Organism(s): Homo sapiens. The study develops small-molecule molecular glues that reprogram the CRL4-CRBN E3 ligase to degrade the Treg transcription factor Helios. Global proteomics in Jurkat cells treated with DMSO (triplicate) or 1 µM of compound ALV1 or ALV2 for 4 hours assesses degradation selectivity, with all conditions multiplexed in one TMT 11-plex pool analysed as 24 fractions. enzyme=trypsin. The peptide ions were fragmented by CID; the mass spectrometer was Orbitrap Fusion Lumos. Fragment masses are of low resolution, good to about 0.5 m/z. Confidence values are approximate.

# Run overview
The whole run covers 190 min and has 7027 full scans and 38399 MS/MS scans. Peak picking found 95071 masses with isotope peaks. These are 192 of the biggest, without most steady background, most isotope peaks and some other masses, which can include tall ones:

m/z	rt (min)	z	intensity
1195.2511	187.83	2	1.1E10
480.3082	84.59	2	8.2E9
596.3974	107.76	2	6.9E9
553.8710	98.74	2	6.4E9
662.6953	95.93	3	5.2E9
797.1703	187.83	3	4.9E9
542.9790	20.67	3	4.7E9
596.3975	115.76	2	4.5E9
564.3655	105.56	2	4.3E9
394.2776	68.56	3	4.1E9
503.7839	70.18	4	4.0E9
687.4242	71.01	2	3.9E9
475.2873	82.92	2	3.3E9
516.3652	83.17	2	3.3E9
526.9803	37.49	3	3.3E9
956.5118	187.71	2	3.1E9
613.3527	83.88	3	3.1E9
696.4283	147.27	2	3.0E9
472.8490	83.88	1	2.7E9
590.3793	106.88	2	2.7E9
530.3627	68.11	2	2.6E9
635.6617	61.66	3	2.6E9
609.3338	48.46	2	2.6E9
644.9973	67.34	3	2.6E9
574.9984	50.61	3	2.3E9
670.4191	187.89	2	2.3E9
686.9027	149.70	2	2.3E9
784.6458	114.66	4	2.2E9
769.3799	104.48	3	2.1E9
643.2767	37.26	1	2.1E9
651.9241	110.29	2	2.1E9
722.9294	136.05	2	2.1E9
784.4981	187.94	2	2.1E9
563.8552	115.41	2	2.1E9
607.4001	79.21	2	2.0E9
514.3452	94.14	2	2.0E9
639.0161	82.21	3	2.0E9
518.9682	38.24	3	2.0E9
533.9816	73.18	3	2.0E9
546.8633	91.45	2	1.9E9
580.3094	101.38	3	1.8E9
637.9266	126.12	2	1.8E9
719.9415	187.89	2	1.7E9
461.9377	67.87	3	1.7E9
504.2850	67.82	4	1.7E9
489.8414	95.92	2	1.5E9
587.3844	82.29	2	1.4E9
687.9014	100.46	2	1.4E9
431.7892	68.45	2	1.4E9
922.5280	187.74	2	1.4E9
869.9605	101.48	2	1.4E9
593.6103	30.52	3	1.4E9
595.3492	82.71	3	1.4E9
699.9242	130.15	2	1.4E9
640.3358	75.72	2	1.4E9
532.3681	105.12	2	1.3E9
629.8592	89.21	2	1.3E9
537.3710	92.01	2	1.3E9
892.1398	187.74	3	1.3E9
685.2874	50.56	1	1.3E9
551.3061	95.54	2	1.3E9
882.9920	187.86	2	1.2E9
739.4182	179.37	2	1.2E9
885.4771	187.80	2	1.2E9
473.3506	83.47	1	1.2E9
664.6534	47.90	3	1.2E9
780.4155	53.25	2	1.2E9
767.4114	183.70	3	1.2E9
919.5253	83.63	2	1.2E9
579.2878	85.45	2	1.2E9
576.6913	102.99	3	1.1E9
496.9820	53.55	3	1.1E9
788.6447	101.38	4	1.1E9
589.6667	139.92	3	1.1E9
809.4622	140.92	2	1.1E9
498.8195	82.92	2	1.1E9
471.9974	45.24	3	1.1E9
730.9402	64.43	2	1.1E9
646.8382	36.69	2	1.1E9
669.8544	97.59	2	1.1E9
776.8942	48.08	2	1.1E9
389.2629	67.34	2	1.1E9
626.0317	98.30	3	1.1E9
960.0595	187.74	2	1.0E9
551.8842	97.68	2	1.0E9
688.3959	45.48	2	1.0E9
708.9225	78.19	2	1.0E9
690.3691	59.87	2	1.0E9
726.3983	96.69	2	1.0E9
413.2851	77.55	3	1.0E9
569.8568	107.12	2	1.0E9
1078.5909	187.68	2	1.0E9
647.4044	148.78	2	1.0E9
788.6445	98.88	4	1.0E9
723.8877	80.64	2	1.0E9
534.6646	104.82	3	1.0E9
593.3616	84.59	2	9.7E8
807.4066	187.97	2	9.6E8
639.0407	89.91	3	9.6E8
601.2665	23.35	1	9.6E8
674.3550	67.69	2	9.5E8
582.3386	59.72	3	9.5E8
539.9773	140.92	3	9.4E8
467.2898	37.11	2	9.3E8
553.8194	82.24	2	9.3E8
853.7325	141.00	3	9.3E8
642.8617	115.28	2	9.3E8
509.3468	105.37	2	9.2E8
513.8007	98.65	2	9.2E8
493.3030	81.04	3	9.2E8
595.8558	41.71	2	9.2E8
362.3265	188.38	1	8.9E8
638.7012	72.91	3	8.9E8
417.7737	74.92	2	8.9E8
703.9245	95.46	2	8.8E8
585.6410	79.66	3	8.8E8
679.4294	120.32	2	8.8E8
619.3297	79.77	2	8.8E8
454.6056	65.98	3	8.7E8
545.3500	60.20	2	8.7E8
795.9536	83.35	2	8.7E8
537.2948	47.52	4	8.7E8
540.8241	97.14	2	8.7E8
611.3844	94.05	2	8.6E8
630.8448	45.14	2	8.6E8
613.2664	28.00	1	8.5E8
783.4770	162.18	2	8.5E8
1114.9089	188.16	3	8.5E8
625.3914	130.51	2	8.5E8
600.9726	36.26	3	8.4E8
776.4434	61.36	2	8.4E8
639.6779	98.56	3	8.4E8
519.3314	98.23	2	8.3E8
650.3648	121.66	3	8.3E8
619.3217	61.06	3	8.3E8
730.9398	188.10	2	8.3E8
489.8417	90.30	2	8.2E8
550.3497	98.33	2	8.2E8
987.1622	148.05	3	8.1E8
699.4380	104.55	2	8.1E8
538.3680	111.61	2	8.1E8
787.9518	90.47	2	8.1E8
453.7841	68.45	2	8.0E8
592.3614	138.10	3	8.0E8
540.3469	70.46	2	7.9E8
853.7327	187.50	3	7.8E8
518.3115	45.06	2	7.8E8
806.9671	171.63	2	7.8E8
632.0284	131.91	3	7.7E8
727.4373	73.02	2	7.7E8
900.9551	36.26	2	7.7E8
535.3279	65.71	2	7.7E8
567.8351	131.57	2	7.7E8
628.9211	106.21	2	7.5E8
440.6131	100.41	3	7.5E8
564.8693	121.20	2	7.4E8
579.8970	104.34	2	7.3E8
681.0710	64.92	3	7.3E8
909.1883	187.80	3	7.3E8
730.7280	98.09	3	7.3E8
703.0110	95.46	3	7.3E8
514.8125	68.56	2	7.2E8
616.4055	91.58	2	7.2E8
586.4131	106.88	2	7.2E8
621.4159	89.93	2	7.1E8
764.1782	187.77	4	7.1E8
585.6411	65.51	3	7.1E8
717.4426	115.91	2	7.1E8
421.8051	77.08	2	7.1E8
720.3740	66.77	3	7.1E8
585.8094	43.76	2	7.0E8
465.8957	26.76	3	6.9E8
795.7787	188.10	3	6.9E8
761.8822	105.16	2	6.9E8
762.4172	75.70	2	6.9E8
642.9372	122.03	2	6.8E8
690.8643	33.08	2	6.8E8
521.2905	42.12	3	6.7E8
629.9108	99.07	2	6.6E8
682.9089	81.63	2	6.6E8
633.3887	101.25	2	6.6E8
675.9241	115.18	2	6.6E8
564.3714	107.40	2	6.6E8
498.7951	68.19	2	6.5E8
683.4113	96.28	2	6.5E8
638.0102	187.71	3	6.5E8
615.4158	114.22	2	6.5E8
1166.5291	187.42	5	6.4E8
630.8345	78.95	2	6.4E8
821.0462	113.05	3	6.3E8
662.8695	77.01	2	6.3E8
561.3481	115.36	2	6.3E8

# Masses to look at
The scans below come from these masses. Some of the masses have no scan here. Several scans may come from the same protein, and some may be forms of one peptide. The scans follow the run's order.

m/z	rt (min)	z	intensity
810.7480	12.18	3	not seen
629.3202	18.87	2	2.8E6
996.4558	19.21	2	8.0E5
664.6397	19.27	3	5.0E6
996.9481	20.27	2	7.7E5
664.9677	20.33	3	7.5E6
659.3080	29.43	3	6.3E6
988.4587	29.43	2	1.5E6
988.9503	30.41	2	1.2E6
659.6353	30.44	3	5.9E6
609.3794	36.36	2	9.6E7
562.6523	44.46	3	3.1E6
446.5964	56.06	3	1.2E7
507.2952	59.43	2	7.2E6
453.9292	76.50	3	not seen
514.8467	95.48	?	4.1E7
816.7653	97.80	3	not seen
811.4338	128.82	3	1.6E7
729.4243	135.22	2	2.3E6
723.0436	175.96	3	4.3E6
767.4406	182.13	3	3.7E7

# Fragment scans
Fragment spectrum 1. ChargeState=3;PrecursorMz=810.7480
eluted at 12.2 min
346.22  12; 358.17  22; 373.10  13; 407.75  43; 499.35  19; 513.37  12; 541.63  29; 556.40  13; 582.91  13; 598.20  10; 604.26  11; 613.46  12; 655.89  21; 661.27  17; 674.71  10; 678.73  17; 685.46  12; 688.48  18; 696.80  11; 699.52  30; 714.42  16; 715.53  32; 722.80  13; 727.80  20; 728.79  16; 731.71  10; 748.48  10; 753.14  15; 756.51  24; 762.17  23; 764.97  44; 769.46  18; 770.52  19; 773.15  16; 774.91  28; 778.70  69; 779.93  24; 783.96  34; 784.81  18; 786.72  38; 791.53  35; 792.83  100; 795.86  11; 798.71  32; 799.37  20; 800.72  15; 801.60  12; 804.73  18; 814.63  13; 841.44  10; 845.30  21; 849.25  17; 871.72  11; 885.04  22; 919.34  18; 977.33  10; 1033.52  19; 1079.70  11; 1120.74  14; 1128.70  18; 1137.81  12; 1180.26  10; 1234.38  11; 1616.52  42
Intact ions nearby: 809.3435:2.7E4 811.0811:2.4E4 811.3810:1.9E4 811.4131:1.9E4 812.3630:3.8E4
Assignments:
346.22 y4
604.26 y8
661.27 y9
748.48 y10
919.34 y13
1033.52 y15
1234.38 y18
674.71 y20(2+)
731.71 y22(2+)
1616.52 y24
715.53 b2
814.63 b3
407.75 b3(2+)
513.37 b6(2+)
655.89 b11(2+)
699.52 b12(2+)
727.80 b13(2+)
756.51 b14(2+)
1128.70 b26(2+)
845.30 y12-NH3
786.72 a3
Match: (tmt)-K(tmt)QVPGGGGGGGSGGGGGSGGGGSGGGR 99%
Source protein: Signal recognition particle subunit SRP68 (SRP68, Q9UHB9)

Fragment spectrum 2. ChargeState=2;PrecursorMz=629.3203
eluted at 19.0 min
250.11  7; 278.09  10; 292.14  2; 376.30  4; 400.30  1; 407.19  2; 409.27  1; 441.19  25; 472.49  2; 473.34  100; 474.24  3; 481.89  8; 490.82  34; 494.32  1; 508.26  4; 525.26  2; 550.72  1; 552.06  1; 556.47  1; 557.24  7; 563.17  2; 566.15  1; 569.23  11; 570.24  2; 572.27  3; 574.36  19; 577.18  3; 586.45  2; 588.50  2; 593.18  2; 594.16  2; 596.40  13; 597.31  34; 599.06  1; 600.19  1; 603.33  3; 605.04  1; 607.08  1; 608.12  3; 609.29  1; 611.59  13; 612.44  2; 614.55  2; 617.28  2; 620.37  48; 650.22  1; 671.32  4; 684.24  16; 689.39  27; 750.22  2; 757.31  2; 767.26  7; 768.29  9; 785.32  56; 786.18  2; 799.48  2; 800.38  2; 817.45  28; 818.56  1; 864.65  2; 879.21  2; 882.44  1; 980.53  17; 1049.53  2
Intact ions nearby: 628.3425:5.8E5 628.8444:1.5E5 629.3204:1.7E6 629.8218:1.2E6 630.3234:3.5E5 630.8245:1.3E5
Assignments:
376.30 y1
473.34 y2
574.36 y3
689.39 y4
817.45 y5
980.53 y6
490.82 y6(2+)
572.27 y7(2+)
278.09 b2
441.19 b3
569.23 b4
684.24 b5
785.32 b6
671.32 y4-H2O
799.48 y5-H2O
800.38 y5-NH3
481.89 y6-H2O(2+)
767.26 b6-H2O
768.29 b6-NH3
250.11 a2
620.37 prec-H2O(2+)
474.24 y2+i
570.24 b4+i
786.18 b6+i
818.56 y5+i
Match: NYYQDTPK(tmt) 99%
Source protein: Nucleolar protein 16 (NOP16, Q9Y3C1)

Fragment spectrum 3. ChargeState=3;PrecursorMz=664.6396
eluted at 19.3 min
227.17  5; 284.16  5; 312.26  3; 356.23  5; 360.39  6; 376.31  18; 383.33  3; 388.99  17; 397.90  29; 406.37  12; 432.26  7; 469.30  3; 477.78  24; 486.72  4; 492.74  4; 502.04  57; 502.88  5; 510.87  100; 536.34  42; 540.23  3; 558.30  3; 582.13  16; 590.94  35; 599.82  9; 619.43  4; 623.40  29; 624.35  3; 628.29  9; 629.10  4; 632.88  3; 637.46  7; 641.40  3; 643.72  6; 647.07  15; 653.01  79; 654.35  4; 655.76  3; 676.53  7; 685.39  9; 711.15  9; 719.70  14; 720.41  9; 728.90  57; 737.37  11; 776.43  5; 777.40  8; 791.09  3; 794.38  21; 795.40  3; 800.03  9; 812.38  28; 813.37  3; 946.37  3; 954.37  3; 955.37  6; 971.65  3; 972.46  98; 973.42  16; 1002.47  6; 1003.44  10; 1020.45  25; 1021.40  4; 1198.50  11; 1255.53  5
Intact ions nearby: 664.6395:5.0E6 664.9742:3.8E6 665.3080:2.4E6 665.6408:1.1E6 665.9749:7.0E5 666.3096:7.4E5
Assignments:
376.31 y1
536.34 y2
623.40 y3
312.26 y3(2+)
737.37 y4
794.38 y5
397.90 y5(2+)
1020.45 y7
510.87 y7(2+)
590.94 y8(2+)
641.40 y9(2+)
540.23 b2
654.35 b3
812.38 b5
972.46 b6
486.72 b6(2+)
1198.50 b8
599.82 b8(2+)
1255.53 b9
628.29 b9(2+)
685.39 b10(2+)
728.90 b11(2+)
776.43 y5-H2O
777.40 y5-NH3
1002.47 y7-H2O
1003.44 y7-NH3
954.37 b6-H2O
955.37 b6-NH3
477.78 b6-H2O(2+)
619.43 b9-H2O(2+)
624.35 y3+i
813.37 b5+i
973.42 b6+i
1021.40 y7+i
Match: (tmt)-YM(ox)NGTC(cam)PEGNSC(cam)K(tmt) 99%
Source protein: Zinc finger CCCH domain-containing protein 7A (ZC3H7A, Q8IWR0)

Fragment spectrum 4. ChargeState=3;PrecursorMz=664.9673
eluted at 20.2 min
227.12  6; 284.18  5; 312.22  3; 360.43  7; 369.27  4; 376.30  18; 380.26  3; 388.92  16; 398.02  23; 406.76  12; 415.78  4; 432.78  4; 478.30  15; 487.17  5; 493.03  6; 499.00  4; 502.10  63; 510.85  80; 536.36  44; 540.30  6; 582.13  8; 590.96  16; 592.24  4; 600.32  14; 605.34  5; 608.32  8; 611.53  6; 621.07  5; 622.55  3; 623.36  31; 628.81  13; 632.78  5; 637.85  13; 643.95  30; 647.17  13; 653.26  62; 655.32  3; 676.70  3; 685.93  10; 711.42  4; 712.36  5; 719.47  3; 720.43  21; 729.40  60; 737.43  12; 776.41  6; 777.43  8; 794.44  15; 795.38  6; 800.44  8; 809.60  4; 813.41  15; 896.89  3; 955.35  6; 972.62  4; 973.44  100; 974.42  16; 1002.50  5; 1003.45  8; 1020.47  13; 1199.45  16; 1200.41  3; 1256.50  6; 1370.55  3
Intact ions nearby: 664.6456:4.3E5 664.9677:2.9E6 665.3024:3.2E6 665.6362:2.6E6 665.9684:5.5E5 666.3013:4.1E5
Against scan 3, the neutral mass is about 0.98 Da heavier. Recurring here: that scan's y3, y3(2+), y4, y5, y5(2+), y7, y7(2+) and y8(2+).
Assignments:
376.30 y1
536.36 y2
623.36 y3
312.22 y3(2+)
737.43 y4
369.27 y4(2+)
794.44 y5
398.02 y5(2+)
1020.47 y7
510.85 y7(2+)
590.96 y8(2+)
540.30 b2
655.32 b3
712.36 b4
813.41 b5
973.44 b6
487.17 b6(2+)
1199.45 b8
600.32 b8(2+)
1256.50 b9
628.81 b9(2+)
1370.55 b10
685.93 b10(2+)
729.40 b11(2+)
605.34 y3-H2O
719.47 y4-H2O
776.41 y5-H2O
777.43 y5-NH3
1002.50 y7-H2O
955.35 b6-H2O
478.30 b6-H2O(2+)
800.44 b12-H2O(2+)
720.43 y4-NH3 or b11-H2O(2+)
974.42 b6+i
1200.41 b8+i
Match: (tmt)-YM(ox)N(deam)GTC(cam)PEGNSC(cam)K(tmt) 98%
Source protein: Zinc finger CCCH domain-containing protein 7A (ZC3H7A, Q8IWR0)

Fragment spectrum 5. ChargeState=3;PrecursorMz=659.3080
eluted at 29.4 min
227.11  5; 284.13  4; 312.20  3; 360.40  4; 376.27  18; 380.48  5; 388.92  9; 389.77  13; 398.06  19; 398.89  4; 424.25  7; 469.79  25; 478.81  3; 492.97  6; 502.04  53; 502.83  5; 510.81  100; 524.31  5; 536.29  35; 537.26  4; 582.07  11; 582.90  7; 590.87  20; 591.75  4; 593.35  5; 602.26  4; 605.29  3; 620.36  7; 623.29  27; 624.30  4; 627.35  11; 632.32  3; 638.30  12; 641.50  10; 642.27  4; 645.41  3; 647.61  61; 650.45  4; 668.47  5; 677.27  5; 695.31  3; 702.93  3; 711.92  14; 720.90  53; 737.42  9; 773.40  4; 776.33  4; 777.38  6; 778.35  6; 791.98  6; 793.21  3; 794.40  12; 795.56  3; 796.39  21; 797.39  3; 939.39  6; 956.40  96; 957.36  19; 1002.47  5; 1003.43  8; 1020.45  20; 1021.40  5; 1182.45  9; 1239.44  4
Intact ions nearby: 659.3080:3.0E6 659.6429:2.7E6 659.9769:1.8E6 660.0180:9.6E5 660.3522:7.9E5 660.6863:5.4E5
Against scan 3, the neutral mass is about 15.99 Da lighter. The peaks in common include scan 3's y3, y3(2+), y4, y5, y7, y7(2+), y8(2+) and y9(2+). Shifted by that mass, divided by the ion's charge: that scan's b2 to 524.31, b3 to 638.30, b5 to 796.39, b6 to 956.40, b6(2+) to 478.81.
Assignments:
376.27 y1
536.29 y2
623.29 y3
312.20 y3(2+)
737.42 y4
794.40 y5
1020.45 y7
510.81 y7(2+)
590.87 y8(2+)
641.50 y9(2+)
524.31 b2
638.30 b3
695.31 b4
796.39 b5
956.40 b6
478.81 b6(2+)
1182.45 b8
1239.44 b9
720.90 b11(2+)
605.29 y3-H2O
776.33 y5-H2O
777.38 y5-NH3
1002.47 y7-H2O
1003.43 y7-NH3
778.35 b5-H2O
939.39 b6-NH3
469.79 b6-H2O(2+)
711.92 b11-H2O(2+)
537.26 y2+i
624.30 y3+i
795.56 y5+i
797.39 b5+i
957.36 b6+i
1021.40 y7+i
Match: (tmt)-YMNGTC(cam)PEGNSC(cam)K(tmt) 99%
Source protein: Zinc finger CCCH domain-containing protein 7A (ZC3H7A, Q8IWR0)

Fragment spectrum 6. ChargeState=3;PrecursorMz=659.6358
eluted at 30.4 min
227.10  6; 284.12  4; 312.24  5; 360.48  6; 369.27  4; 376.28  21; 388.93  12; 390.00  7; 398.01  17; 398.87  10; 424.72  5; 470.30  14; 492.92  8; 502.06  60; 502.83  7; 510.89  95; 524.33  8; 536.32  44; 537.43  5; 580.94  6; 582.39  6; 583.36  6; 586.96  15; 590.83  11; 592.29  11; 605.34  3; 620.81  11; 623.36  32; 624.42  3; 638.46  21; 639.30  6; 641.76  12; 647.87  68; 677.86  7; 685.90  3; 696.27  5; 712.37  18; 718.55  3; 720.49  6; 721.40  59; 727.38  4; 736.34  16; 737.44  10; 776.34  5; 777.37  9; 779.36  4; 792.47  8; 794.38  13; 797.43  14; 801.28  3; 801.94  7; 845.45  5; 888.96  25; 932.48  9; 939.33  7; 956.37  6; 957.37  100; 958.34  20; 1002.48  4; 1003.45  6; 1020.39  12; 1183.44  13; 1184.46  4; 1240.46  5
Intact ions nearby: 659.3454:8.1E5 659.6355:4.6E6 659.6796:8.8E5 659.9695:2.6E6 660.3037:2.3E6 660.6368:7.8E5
Relative to scan 5, this peptide measures about 0.98 Da heavier. Recurring here: that scan's y2, y3, y3(2+), y5, y7, y7(2+), y8(2+) and y9(2+).
Assignments:
376.28 y1
536.32 y2
623.36 y3
312.24 y3(2+)
369.27 y4(2+)
794.38 y5
398.01 y5(2+)
1020.39 y7
510.89 y7(2+)
590.83 y8(2+)
641.76 y9(2+)
727.38 y11(2+)
524.33 b2
639.30 b3
696.27 b4
797.43 b5
957.37 b6
1183.44 b8
592.29 b8(2+)
1240.46 b9
620.81 b9(2+)
677.86 b10(2+)
721.40 b11(2+)
801.28 b12(2+)
605.34 y3-H2O
776.34 y5-H2O
777.37 y5-NH3
1002.48 y7-H2O
1003.45 y7-NH3
779.36 b5-H2O
470.30 b6-H2O(2+)
583.36 b8-H2O(2+)
712.37 b11-H2O(2+)
792.47 b12-H2O(2+)
537.43 y2+i
624.42 y3+i
958.34 b6+i
1184.46 b8+i
Match: (tmt)-YMN(deam)GTC(cam)PEGNSC(cam)K(tmt) 95%
Source protein: Zinc finger CCCH domain-containing protein 7A (ZC3H7A, Q8IWR0)

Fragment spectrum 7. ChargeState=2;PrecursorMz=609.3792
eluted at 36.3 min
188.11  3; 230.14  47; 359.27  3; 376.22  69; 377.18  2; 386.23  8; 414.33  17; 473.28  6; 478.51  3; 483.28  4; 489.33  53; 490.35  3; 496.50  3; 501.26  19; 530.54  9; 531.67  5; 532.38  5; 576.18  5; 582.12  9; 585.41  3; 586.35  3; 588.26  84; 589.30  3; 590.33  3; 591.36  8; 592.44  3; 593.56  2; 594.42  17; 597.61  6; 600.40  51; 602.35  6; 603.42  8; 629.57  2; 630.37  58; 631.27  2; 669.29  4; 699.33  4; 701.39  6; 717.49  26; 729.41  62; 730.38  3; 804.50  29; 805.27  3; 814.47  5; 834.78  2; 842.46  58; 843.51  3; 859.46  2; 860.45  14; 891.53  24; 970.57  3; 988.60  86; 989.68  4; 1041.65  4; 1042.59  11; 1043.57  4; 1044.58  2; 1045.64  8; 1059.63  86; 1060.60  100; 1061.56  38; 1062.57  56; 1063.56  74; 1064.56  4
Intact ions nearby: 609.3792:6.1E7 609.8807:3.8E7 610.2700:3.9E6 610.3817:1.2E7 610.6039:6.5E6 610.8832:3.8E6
Assignments:
376.22 y1
489.33 y2
588.26 y3
717.49 y4
804.50 y5
891.53 y6
414.33 b2
501.26 b3
630.37 b4
729.41 b5
842.46 b6
483.28 b3-H2O
386.23 a2
473.28 a3
602.35 a4
701.39 a5
814.47 a6
600.40 prec-H2O(2+)
377.18 y1+i
490.35 y2+i
589.30 y3+i
631.27 b4+i
730.38 b5+i
843.51 b6+i
Match: (tmt)-PSSEVIK(tmt) 90%

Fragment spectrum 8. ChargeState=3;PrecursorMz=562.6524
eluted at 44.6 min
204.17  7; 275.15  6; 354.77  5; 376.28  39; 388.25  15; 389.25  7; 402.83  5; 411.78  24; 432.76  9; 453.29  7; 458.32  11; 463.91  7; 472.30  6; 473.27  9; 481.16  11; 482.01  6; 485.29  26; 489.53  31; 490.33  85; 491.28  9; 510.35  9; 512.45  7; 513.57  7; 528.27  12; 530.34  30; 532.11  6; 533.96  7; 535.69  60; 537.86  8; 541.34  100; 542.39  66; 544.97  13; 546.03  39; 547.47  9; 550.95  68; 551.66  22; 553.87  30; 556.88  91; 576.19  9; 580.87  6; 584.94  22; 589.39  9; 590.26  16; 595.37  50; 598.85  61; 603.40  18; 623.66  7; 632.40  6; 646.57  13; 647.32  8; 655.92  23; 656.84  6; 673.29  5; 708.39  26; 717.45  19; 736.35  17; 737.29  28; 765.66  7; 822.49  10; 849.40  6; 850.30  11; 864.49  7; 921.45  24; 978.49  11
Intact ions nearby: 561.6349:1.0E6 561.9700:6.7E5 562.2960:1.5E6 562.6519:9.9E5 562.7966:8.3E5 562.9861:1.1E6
Assignments:
376.28 y1
490.33 y2
603.40 y3
717.45 y4
864.49 y5
432.76 y5(2+)
978.49 y6
489.53 y6(2+)
546.03 y7(2+)
458.32 b2
595.37 b3
708.39 b4
354.77 b4(2+)
822.49 b5
411.78 b5(2+)
485.29 b6(2+)
598.85 b8(2+)
655.92 b9(2+)
472.30 y2-H2O
473.27 y2-NH3
402.83 b5-H2O(2+)
647.32 b9-NH3(2+) or b9-H2O(2+)
556.88 prec-H2O(3+)
491.28 y2+i
Match: (tmt)-LDHINM(ox)NLNK(tmt) 99%
Source protein: Erbin (ERBIN, Q96RT1)

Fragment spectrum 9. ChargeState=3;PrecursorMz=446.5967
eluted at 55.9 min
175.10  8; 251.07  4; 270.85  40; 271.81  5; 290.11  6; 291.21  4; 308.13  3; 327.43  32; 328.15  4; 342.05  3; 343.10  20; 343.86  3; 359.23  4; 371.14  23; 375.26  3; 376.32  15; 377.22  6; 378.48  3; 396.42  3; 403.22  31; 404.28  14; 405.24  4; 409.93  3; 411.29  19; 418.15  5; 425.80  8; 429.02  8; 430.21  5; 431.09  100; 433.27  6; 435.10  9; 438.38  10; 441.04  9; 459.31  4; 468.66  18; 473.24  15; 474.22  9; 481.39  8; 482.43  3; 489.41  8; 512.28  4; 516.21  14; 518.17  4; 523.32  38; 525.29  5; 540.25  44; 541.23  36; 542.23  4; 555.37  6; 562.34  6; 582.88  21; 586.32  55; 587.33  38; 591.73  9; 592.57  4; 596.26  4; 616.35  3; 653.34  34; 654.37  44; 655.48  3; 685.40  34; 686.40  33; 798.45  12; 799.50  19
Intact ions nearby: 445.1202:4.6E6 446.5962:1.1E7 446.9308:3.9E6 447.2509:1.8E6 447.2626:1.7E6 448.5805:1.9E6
Assignments:
175.10 y1
290.11 y2
403.22 y3
540.25 y4
270.85 y4(2+)
653.34 y5
433.27 y7(2+)
359.23 b1
473.24 b2
586.32 b3
685.40 b4
343.10 b4(2+)
798.45 b5
468.66 b6(2+)
481.39 y8-H2O(2+)
327.43 y5(2+) or y8(3+)
Match: (tmt)-ENLVLHLDR 99%
Source protein: Isoform 2 of Signal-induced proliferation-associated 1-like protein 1 (SIPA1L1, O43166-2) (or a close relative)

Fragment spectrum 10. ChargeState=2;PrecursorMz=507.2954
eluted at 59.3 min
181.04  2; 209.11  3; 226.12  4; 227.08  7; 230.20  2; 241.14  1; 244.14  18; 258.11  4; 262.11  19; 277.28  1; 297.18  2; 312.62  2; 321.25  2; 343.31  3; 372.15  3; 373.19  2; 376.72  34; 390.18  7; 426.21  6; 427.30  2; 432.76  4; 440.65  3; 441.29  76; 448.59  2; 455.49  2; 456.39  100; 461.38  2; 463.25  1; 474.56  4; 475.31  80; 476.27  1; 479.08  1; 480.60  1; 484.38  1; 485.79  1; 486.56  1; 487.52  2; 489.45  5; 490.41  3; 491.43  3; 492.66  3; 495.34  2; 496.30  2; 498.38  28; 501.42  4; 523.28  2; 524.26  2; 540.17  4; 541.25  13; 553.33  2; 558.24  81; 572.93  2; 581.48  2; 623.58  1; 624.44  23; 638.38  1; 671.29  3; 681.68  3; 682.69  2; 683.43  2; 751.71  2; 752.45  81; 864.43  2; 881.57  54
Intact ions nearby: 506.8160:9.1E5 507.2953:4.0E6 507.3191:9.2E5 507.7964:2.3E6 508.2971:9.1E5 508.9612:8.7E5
Assignments:
262.11 y2
390.18 y3
558.24 y5
671.29 y6
343.31 b1
456.39 b2
553.33 b3
624.44 b4
752.45 b5
881.57 b6
244.14 y2-H2O
372.15 y3-H2O
540.17 y5-H2O
541.25 y5-NH3
864.43 b6-NH3
498.38 prec-H2O(2+)
Match: (tmt)-LLPAQEN 99%
Source protein: Mitochondrial enolase superfamily member 1 (ENOSF1, Q7L5Y1)

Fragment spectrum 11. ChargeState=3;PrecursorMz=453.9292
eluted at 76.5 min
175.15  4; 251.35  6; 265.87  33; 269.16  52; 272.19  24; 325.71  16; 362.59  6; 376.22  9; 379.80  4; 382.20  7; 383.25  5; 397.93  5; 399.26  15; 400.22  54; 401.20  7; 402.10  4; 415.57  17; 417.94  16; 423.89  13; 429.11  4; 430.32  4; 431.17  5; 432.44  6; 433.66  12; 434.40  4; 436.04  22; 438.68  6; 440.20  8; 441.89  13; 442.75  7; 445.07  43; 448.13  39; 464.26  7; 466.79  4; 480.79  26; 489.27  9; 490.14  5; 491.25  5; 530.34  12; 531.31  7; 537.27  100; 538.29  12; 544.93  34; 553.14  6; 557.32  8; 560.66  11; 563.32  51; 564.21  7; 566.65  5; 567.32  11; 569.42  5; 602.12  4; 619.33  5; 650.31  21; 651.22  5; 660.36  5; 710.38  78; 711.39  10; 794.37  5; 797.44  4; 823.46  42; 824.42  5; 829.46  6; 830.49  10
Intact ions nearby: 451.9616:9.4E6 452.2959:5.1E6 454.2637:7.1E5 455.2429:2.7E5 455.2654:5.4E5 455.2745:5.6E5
Assignments:
175.15 y1
272.19 y2
400.22 y3
537.27 y4
269.16 y4(2+)
650.31 y5
325.71 y5(2+)
797.44 y6
399.26 y6(2+)
464.26 b2
563.32 b3
710.38 b4
823.46 b5
480.79 b6(2+)
544.93 b7(2+)
382.20 y3-H2O
448.13 prec-H2O(3+)
401.20 y3+i
538.29 y4+i
564.21 b3+i
651.22 y5+i
711.39 b4+i
824.42 b5+i
Match: (tmt)-FSVFIHQPR 99%
Source protein: UPF0415 protein C7orf25 (C7orf25, Q9BPX7)

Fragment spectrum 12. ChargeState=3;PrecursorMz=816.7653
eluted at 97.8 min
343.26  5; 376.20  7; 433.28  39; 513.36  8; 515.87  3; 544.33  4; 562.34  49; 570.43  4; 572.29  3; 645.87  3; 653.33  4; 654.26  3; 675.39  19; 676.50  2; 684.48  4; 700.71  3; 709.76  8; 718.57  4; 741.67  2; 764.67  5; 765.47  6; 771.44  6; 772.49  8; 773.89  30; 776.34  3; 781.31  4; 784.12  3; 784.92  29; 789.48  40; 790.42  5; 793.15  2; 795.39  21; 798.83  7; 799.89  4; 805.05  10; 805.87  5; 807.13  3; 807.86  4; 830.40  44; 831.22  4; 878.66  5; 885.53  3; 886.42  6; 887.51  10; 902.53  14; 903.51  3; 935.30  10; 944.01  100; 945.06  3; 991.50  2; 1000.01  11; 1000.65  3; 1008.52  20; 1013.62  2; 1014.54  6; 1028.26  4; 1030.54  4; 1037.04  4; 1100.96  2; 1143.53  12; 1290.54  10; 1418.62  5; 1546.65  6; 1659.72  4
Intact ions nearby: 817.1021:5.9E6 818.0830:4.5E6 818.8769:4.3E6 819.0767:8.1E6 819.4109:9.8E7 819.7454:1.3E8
Assignments:
376.20 y1
433.28 y2
562.34 y3
675.39 y4
789.48 y5
902.53 y6
1030.54 y7
515.87 y7(2+)
653.33 y9(2+)
343.26 b1
513.36 b3
570.43 b4
684.48 b5
886.42 b7
1014.54 b8
1143.53 b9
572.29 b9(2+)
1290.54 b10
645.87 b10(2+)
1418.62 b11
1546.65 b12
773.89 b12(2+)
1659.72 b13
830.40 b13(2+)
887.51 b14(2+)
944.01 b15(2+)
1008.52 b16(2+)
1037.04 b17(2+)
544.33 y3-H2O
772.49 y5-NH3
885.53 y6-NH3
1013.62 y7-NH3
676.50 y4+i
790.42 y5+i
903.51 y6+i
Match: (tmt)-IGIGNSDQEM(ox)QQLNLEGK(tmt) 99%
Source protein: Recombining binding protein suppressor of hairless (RBPJ, Q06330)

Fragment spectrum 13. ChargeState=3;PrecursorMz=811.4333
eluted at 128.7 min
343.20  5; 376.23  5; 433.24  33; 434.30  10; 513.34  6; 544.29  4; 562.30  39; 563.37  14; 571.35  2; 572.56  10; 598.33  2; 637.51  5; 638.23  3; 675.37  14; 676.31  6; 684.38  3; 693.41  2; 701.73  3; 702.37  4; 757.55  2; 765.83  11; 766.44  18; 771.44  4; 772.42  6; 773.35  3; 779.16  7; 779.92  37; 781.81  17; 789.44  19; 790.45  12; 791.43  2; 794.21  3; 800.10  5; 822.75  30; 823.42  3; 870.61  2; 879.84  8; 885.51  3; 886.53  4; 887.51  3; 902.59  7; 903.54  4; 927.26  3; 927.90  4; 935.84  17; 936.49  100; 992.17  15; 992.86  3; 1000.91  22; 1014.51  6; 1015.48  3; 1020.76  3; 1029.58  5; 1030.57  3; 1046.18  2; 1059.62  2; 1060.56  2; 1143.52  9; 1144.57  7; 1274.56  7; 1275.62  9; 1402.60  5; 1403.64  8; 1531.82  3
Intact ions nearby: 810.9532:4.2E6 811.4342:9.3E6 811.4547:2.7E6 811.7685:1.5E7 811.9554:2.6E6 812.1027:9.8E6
Relative to scan 12, this peptide measures about 16.00 Da lighter. The peaks in common include that scan's b9, b9(2+), y1, y2, y3, y4, y5 and y6. Moved by the same mass, divided by the ion's charge: that scan's b10 to 1274.56, b11 to 1402.60, b12(2+) to 765.83, b15(2+) to 935.84, b16(2+) to 1000.91.
Assignments:
376.23 y1
433.24 y2
562.30 y3
675.37 y4
789.44 y5
902.59 y6
343.20 b1
513.34 b3
684.38 b5
886.53 b7
1014.51 b8
1143.52 b9
572.56 b9(2+)
1274.56 b10
1402.60 b11
765.83 b12(2+)
935.84 b15(2+)
1000.91 b16(2+)
544.29 y3-H2O
772.42 y5-NH3
885.51 y6-NH3
434.30 y2+i
563.37 y3+i
676.31 y4+i
773.35 y5-NH3+i
790.45 y5+i
887.51 b7+i
903.54 y6+i
1015.48 b8+i
1144.57 b9+i
Match: (tmt)-IGIGNSDQEMQQLNLEGK(tmt) 99%
Source protein: Recombining binding protein suppressor of hairless (RBPJ, Q06330)

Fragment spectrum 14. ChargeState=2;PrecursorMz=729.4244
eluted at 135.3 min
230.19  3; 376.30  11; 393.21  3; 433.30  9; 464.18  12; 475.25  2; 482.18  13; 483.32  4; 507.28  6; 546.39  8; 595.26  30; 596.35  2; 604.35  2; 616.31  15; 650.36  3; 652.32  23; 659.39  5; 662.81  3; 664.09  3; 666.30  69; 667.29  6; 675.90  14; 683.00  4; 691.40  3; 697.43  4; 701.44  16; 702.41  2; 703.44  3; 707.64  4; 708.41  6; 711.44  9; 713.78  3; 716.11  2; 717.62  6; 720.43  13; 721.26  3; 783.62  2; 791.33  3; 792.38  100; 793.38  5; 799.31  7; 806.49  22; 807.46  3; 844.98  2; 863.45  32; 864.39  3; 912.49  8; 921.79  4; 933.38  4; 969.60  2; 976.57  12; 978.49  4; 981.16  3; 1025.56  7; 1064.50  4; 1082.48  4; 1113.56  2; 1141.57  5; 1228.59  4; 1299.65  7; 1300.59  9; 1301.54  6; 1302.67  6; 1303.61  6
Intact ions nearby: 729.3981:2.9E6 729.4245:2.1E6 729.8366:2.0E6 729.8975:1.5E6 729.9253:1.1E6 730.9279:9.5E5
Assignments:
376.30 y1
433.30 y2
546.39 y3
659.39 y4
806.49 y5
978.49 y7
1141.57 y8
652.32 b4
799.31 b5
912.49 b6
1025.56 b7
1082.48 b8
1064.50 b8-H2O
720.43 prec-H2O(2+)
807.46 y5+i
Match: (tmt)-SYGDFLLGK(tmt) 98%
Source protein: 28S rRNA (cytosine(4447)-C(5))-methyltransferase (NOP2, P46087)

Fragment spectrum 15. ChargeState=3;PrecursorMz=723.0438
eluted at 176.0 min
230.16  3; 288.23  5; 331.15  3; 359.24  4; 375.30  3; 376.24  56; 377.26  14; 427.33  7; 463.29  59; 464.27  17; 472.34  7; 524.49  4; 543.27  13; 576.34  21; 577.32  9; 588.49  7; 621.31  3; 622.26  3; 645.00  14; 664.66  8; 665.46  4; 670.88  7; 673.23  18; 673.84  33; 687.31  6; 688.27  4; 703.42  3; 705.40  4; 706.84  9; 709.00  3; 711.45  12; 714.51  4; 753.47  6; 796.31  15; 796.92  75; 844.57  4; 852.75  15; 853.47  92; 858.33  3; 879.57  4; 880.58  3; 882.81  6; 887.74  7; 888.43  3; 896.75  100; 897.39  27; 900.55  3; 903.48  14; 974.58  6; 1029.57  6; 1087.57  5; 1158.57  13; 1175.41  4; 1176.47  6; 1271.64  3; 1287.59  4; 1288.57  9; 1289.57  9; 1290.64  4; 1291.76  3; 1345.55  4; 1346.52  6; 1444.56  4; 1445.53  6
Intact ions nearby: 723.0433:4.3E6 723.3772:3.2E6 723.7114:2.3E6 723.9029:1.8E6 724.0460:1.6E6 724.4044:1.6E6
Assignments:
376.24 y1
463.29 y2
576.34 y3
879.57 y6
687.31 b3
858.33 b5
1175.41 b8
1288.57 b9
645.00 b9(2+)
1345.55 b10
673.23 b10(2+)
1444.56 b11
796.31 b12(2+)
852.75 b13(2+)
896.75 b14(2+)
359.24 y1-NH3
705.40 y4-H2O
974.58 y7-H2O
703.42 y11-H2O(2+)
464.27 y2+i
577.32 y3+i
Match: (tmt)-M(ox)FYGNSDDIGVFLSK(tmt) 99%
Source protein: Recombining binding protein suppressor of hairless (RBPJ, Q06330)

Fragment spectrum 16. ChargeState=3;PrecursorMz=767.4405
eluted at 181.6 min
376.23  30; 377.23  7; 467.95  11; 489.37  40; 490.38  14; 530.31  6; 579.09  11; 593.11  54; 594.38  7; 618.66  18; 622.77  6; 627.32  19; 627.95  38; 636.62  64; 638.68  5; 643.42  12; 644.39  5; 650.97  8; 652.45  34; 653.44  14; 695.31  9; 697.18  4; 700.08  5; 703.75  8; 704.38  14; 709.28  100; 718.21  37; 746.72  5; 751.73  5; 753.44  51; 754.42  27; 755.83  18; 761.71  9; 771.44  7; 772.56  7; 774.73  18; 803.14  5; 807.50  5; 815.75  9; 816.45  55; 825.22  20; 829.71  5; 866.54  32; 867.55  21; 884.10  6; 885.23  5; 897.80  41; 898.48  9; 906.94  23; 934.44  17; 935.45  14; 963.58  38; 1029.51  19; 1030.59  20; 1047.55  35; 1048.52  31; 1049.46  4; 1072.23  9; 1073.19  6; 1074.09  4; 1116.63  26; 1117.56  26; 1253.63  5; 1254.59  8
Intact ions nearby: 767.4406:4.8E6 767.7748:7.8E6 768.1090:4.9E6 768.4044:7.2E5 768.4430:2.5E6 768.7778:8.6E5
Assignments:
376.23 y1
489.37 y2
652.45 y3
753.44 y4
866.54 y5
1029.51 y6
1116.63 y7
829.71 y11(2+)
530.31 b3
643.42 b4
771.44 b5
934.44 b6
467.95 b6(2+)
1047.55 b7
593.11 b8(2+)
636.62 b9(2+)
718.21 b10(2+)
774.73 b11(2+)
825.22 b12(2+)
906.94 b13(2+)
1030.59 b7-NH3
627.32 y8(2+) or b9-H2O(2+)
761.71 prec-H2O(3+)
490.38 y2+i
644.39 b4+i
653.44 y3+i
867.55 y5+i
Match: (tmt)-VSNLQYLHSYLTYIK(tmt) 99%
Source protein: Signal recognition particle subunit SRP68 (SRP68, Q9UHB9)

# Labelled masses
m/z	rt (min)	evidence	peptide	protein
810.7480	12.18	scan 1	(tmt)-K(tmt)QVPGGGGGGGSGGGGGSGGGGSGGGR	SRP68
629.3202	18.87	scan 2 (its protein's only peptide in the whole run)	NYYQDTPK(tmt)	NOP16 (rests on one peptide)
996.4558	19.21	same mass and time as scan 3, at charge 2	(tmt)-YM(ox)NGTC(cam)PEGNSC(cam)K(tmt)	ZC3H7A
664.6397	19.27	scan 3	(tmt)-YM(ox)NGTC(cam)PEGNSC(cam)K(tmt)	ZC3H7A
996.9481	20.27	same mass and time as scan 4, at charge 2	(tmt)-YM(ox)N(deam)GTC(cam)PEGNSC(cam)K(tmt)	ZC3H7A
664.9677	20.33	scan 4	(tmt)-YM(ox)N(deam)GTC(cam)PEGNSC(cam)K(tmt)	ZC3H7A
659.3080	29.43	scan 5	(tmt)-YMNGTC(cam)PEGNSC(cam)K(tmt)	ZC3H7A
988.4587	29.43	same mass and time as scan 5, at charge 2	(tmt)-YMNGTC(cam)PEGNSC(cam)K(tmt)	ZC3H7A
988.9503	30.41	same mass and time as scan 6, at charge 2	(tmt)-YMN(deam)GTC(cam)PEGNSC(cam)K(tmt)	ZC3H7A
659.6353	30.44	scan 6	(tmt)-YMN(deam)GTC(cam)PEGNSC(cam)K(tmt)	ZC3H7A
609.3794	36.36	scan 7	(tmt)-PSSEVIK(tmt)	-
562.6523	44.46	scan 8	(tmt)-LDHINM(ox)NLNK(tmt)	ERBIN
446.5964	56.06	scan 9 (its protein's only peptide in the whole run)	(tmt)-ENLVLHLDR	SIPA1L1 (or a close relative) (rests on one peptide)
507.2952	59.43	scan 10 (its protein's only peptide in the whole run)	(tmt)-LLPAQEN	ENOSF1 (rests on one peptide)
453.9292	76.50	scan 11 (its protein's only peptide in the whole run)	(tmt)-FSVFIHQPR	C7orf25 (rests on one peptide)
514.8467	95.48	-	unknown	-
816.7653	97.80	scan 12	(tmt)-IGIGNSDQEM(ox)QQLNLEGK(tmt)	RBPJ
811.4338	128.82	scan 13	(tmt)-IGIGNSDQEMQQLNLEGK(tmt)	RBPJ
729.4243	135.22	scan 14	(tmt)-SYGDFLLGK(tmt)	NOP2
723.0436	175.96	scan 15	(tmt)-M(ox)FYGNSDDIGVFLSK(tmt)	RBPJ
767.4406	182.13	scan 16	(tmt)-VSNLQYLHSYLTYIK(tmt)	SRP68

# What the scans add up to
- Scans 1 and 16: 2 peptides of Signal recognition particle subunit SRP68 (SRP68, Q9UHB9). These scans cover residues 5-31 and 373-387 of its 627 residues.
- Scans 12, 13 and 15: 2 peptides of Recombining binding protein suppressor of hairless (RBPJ, Q06330). These scans cover residues 103-120 and 145-159 of its 500 residues.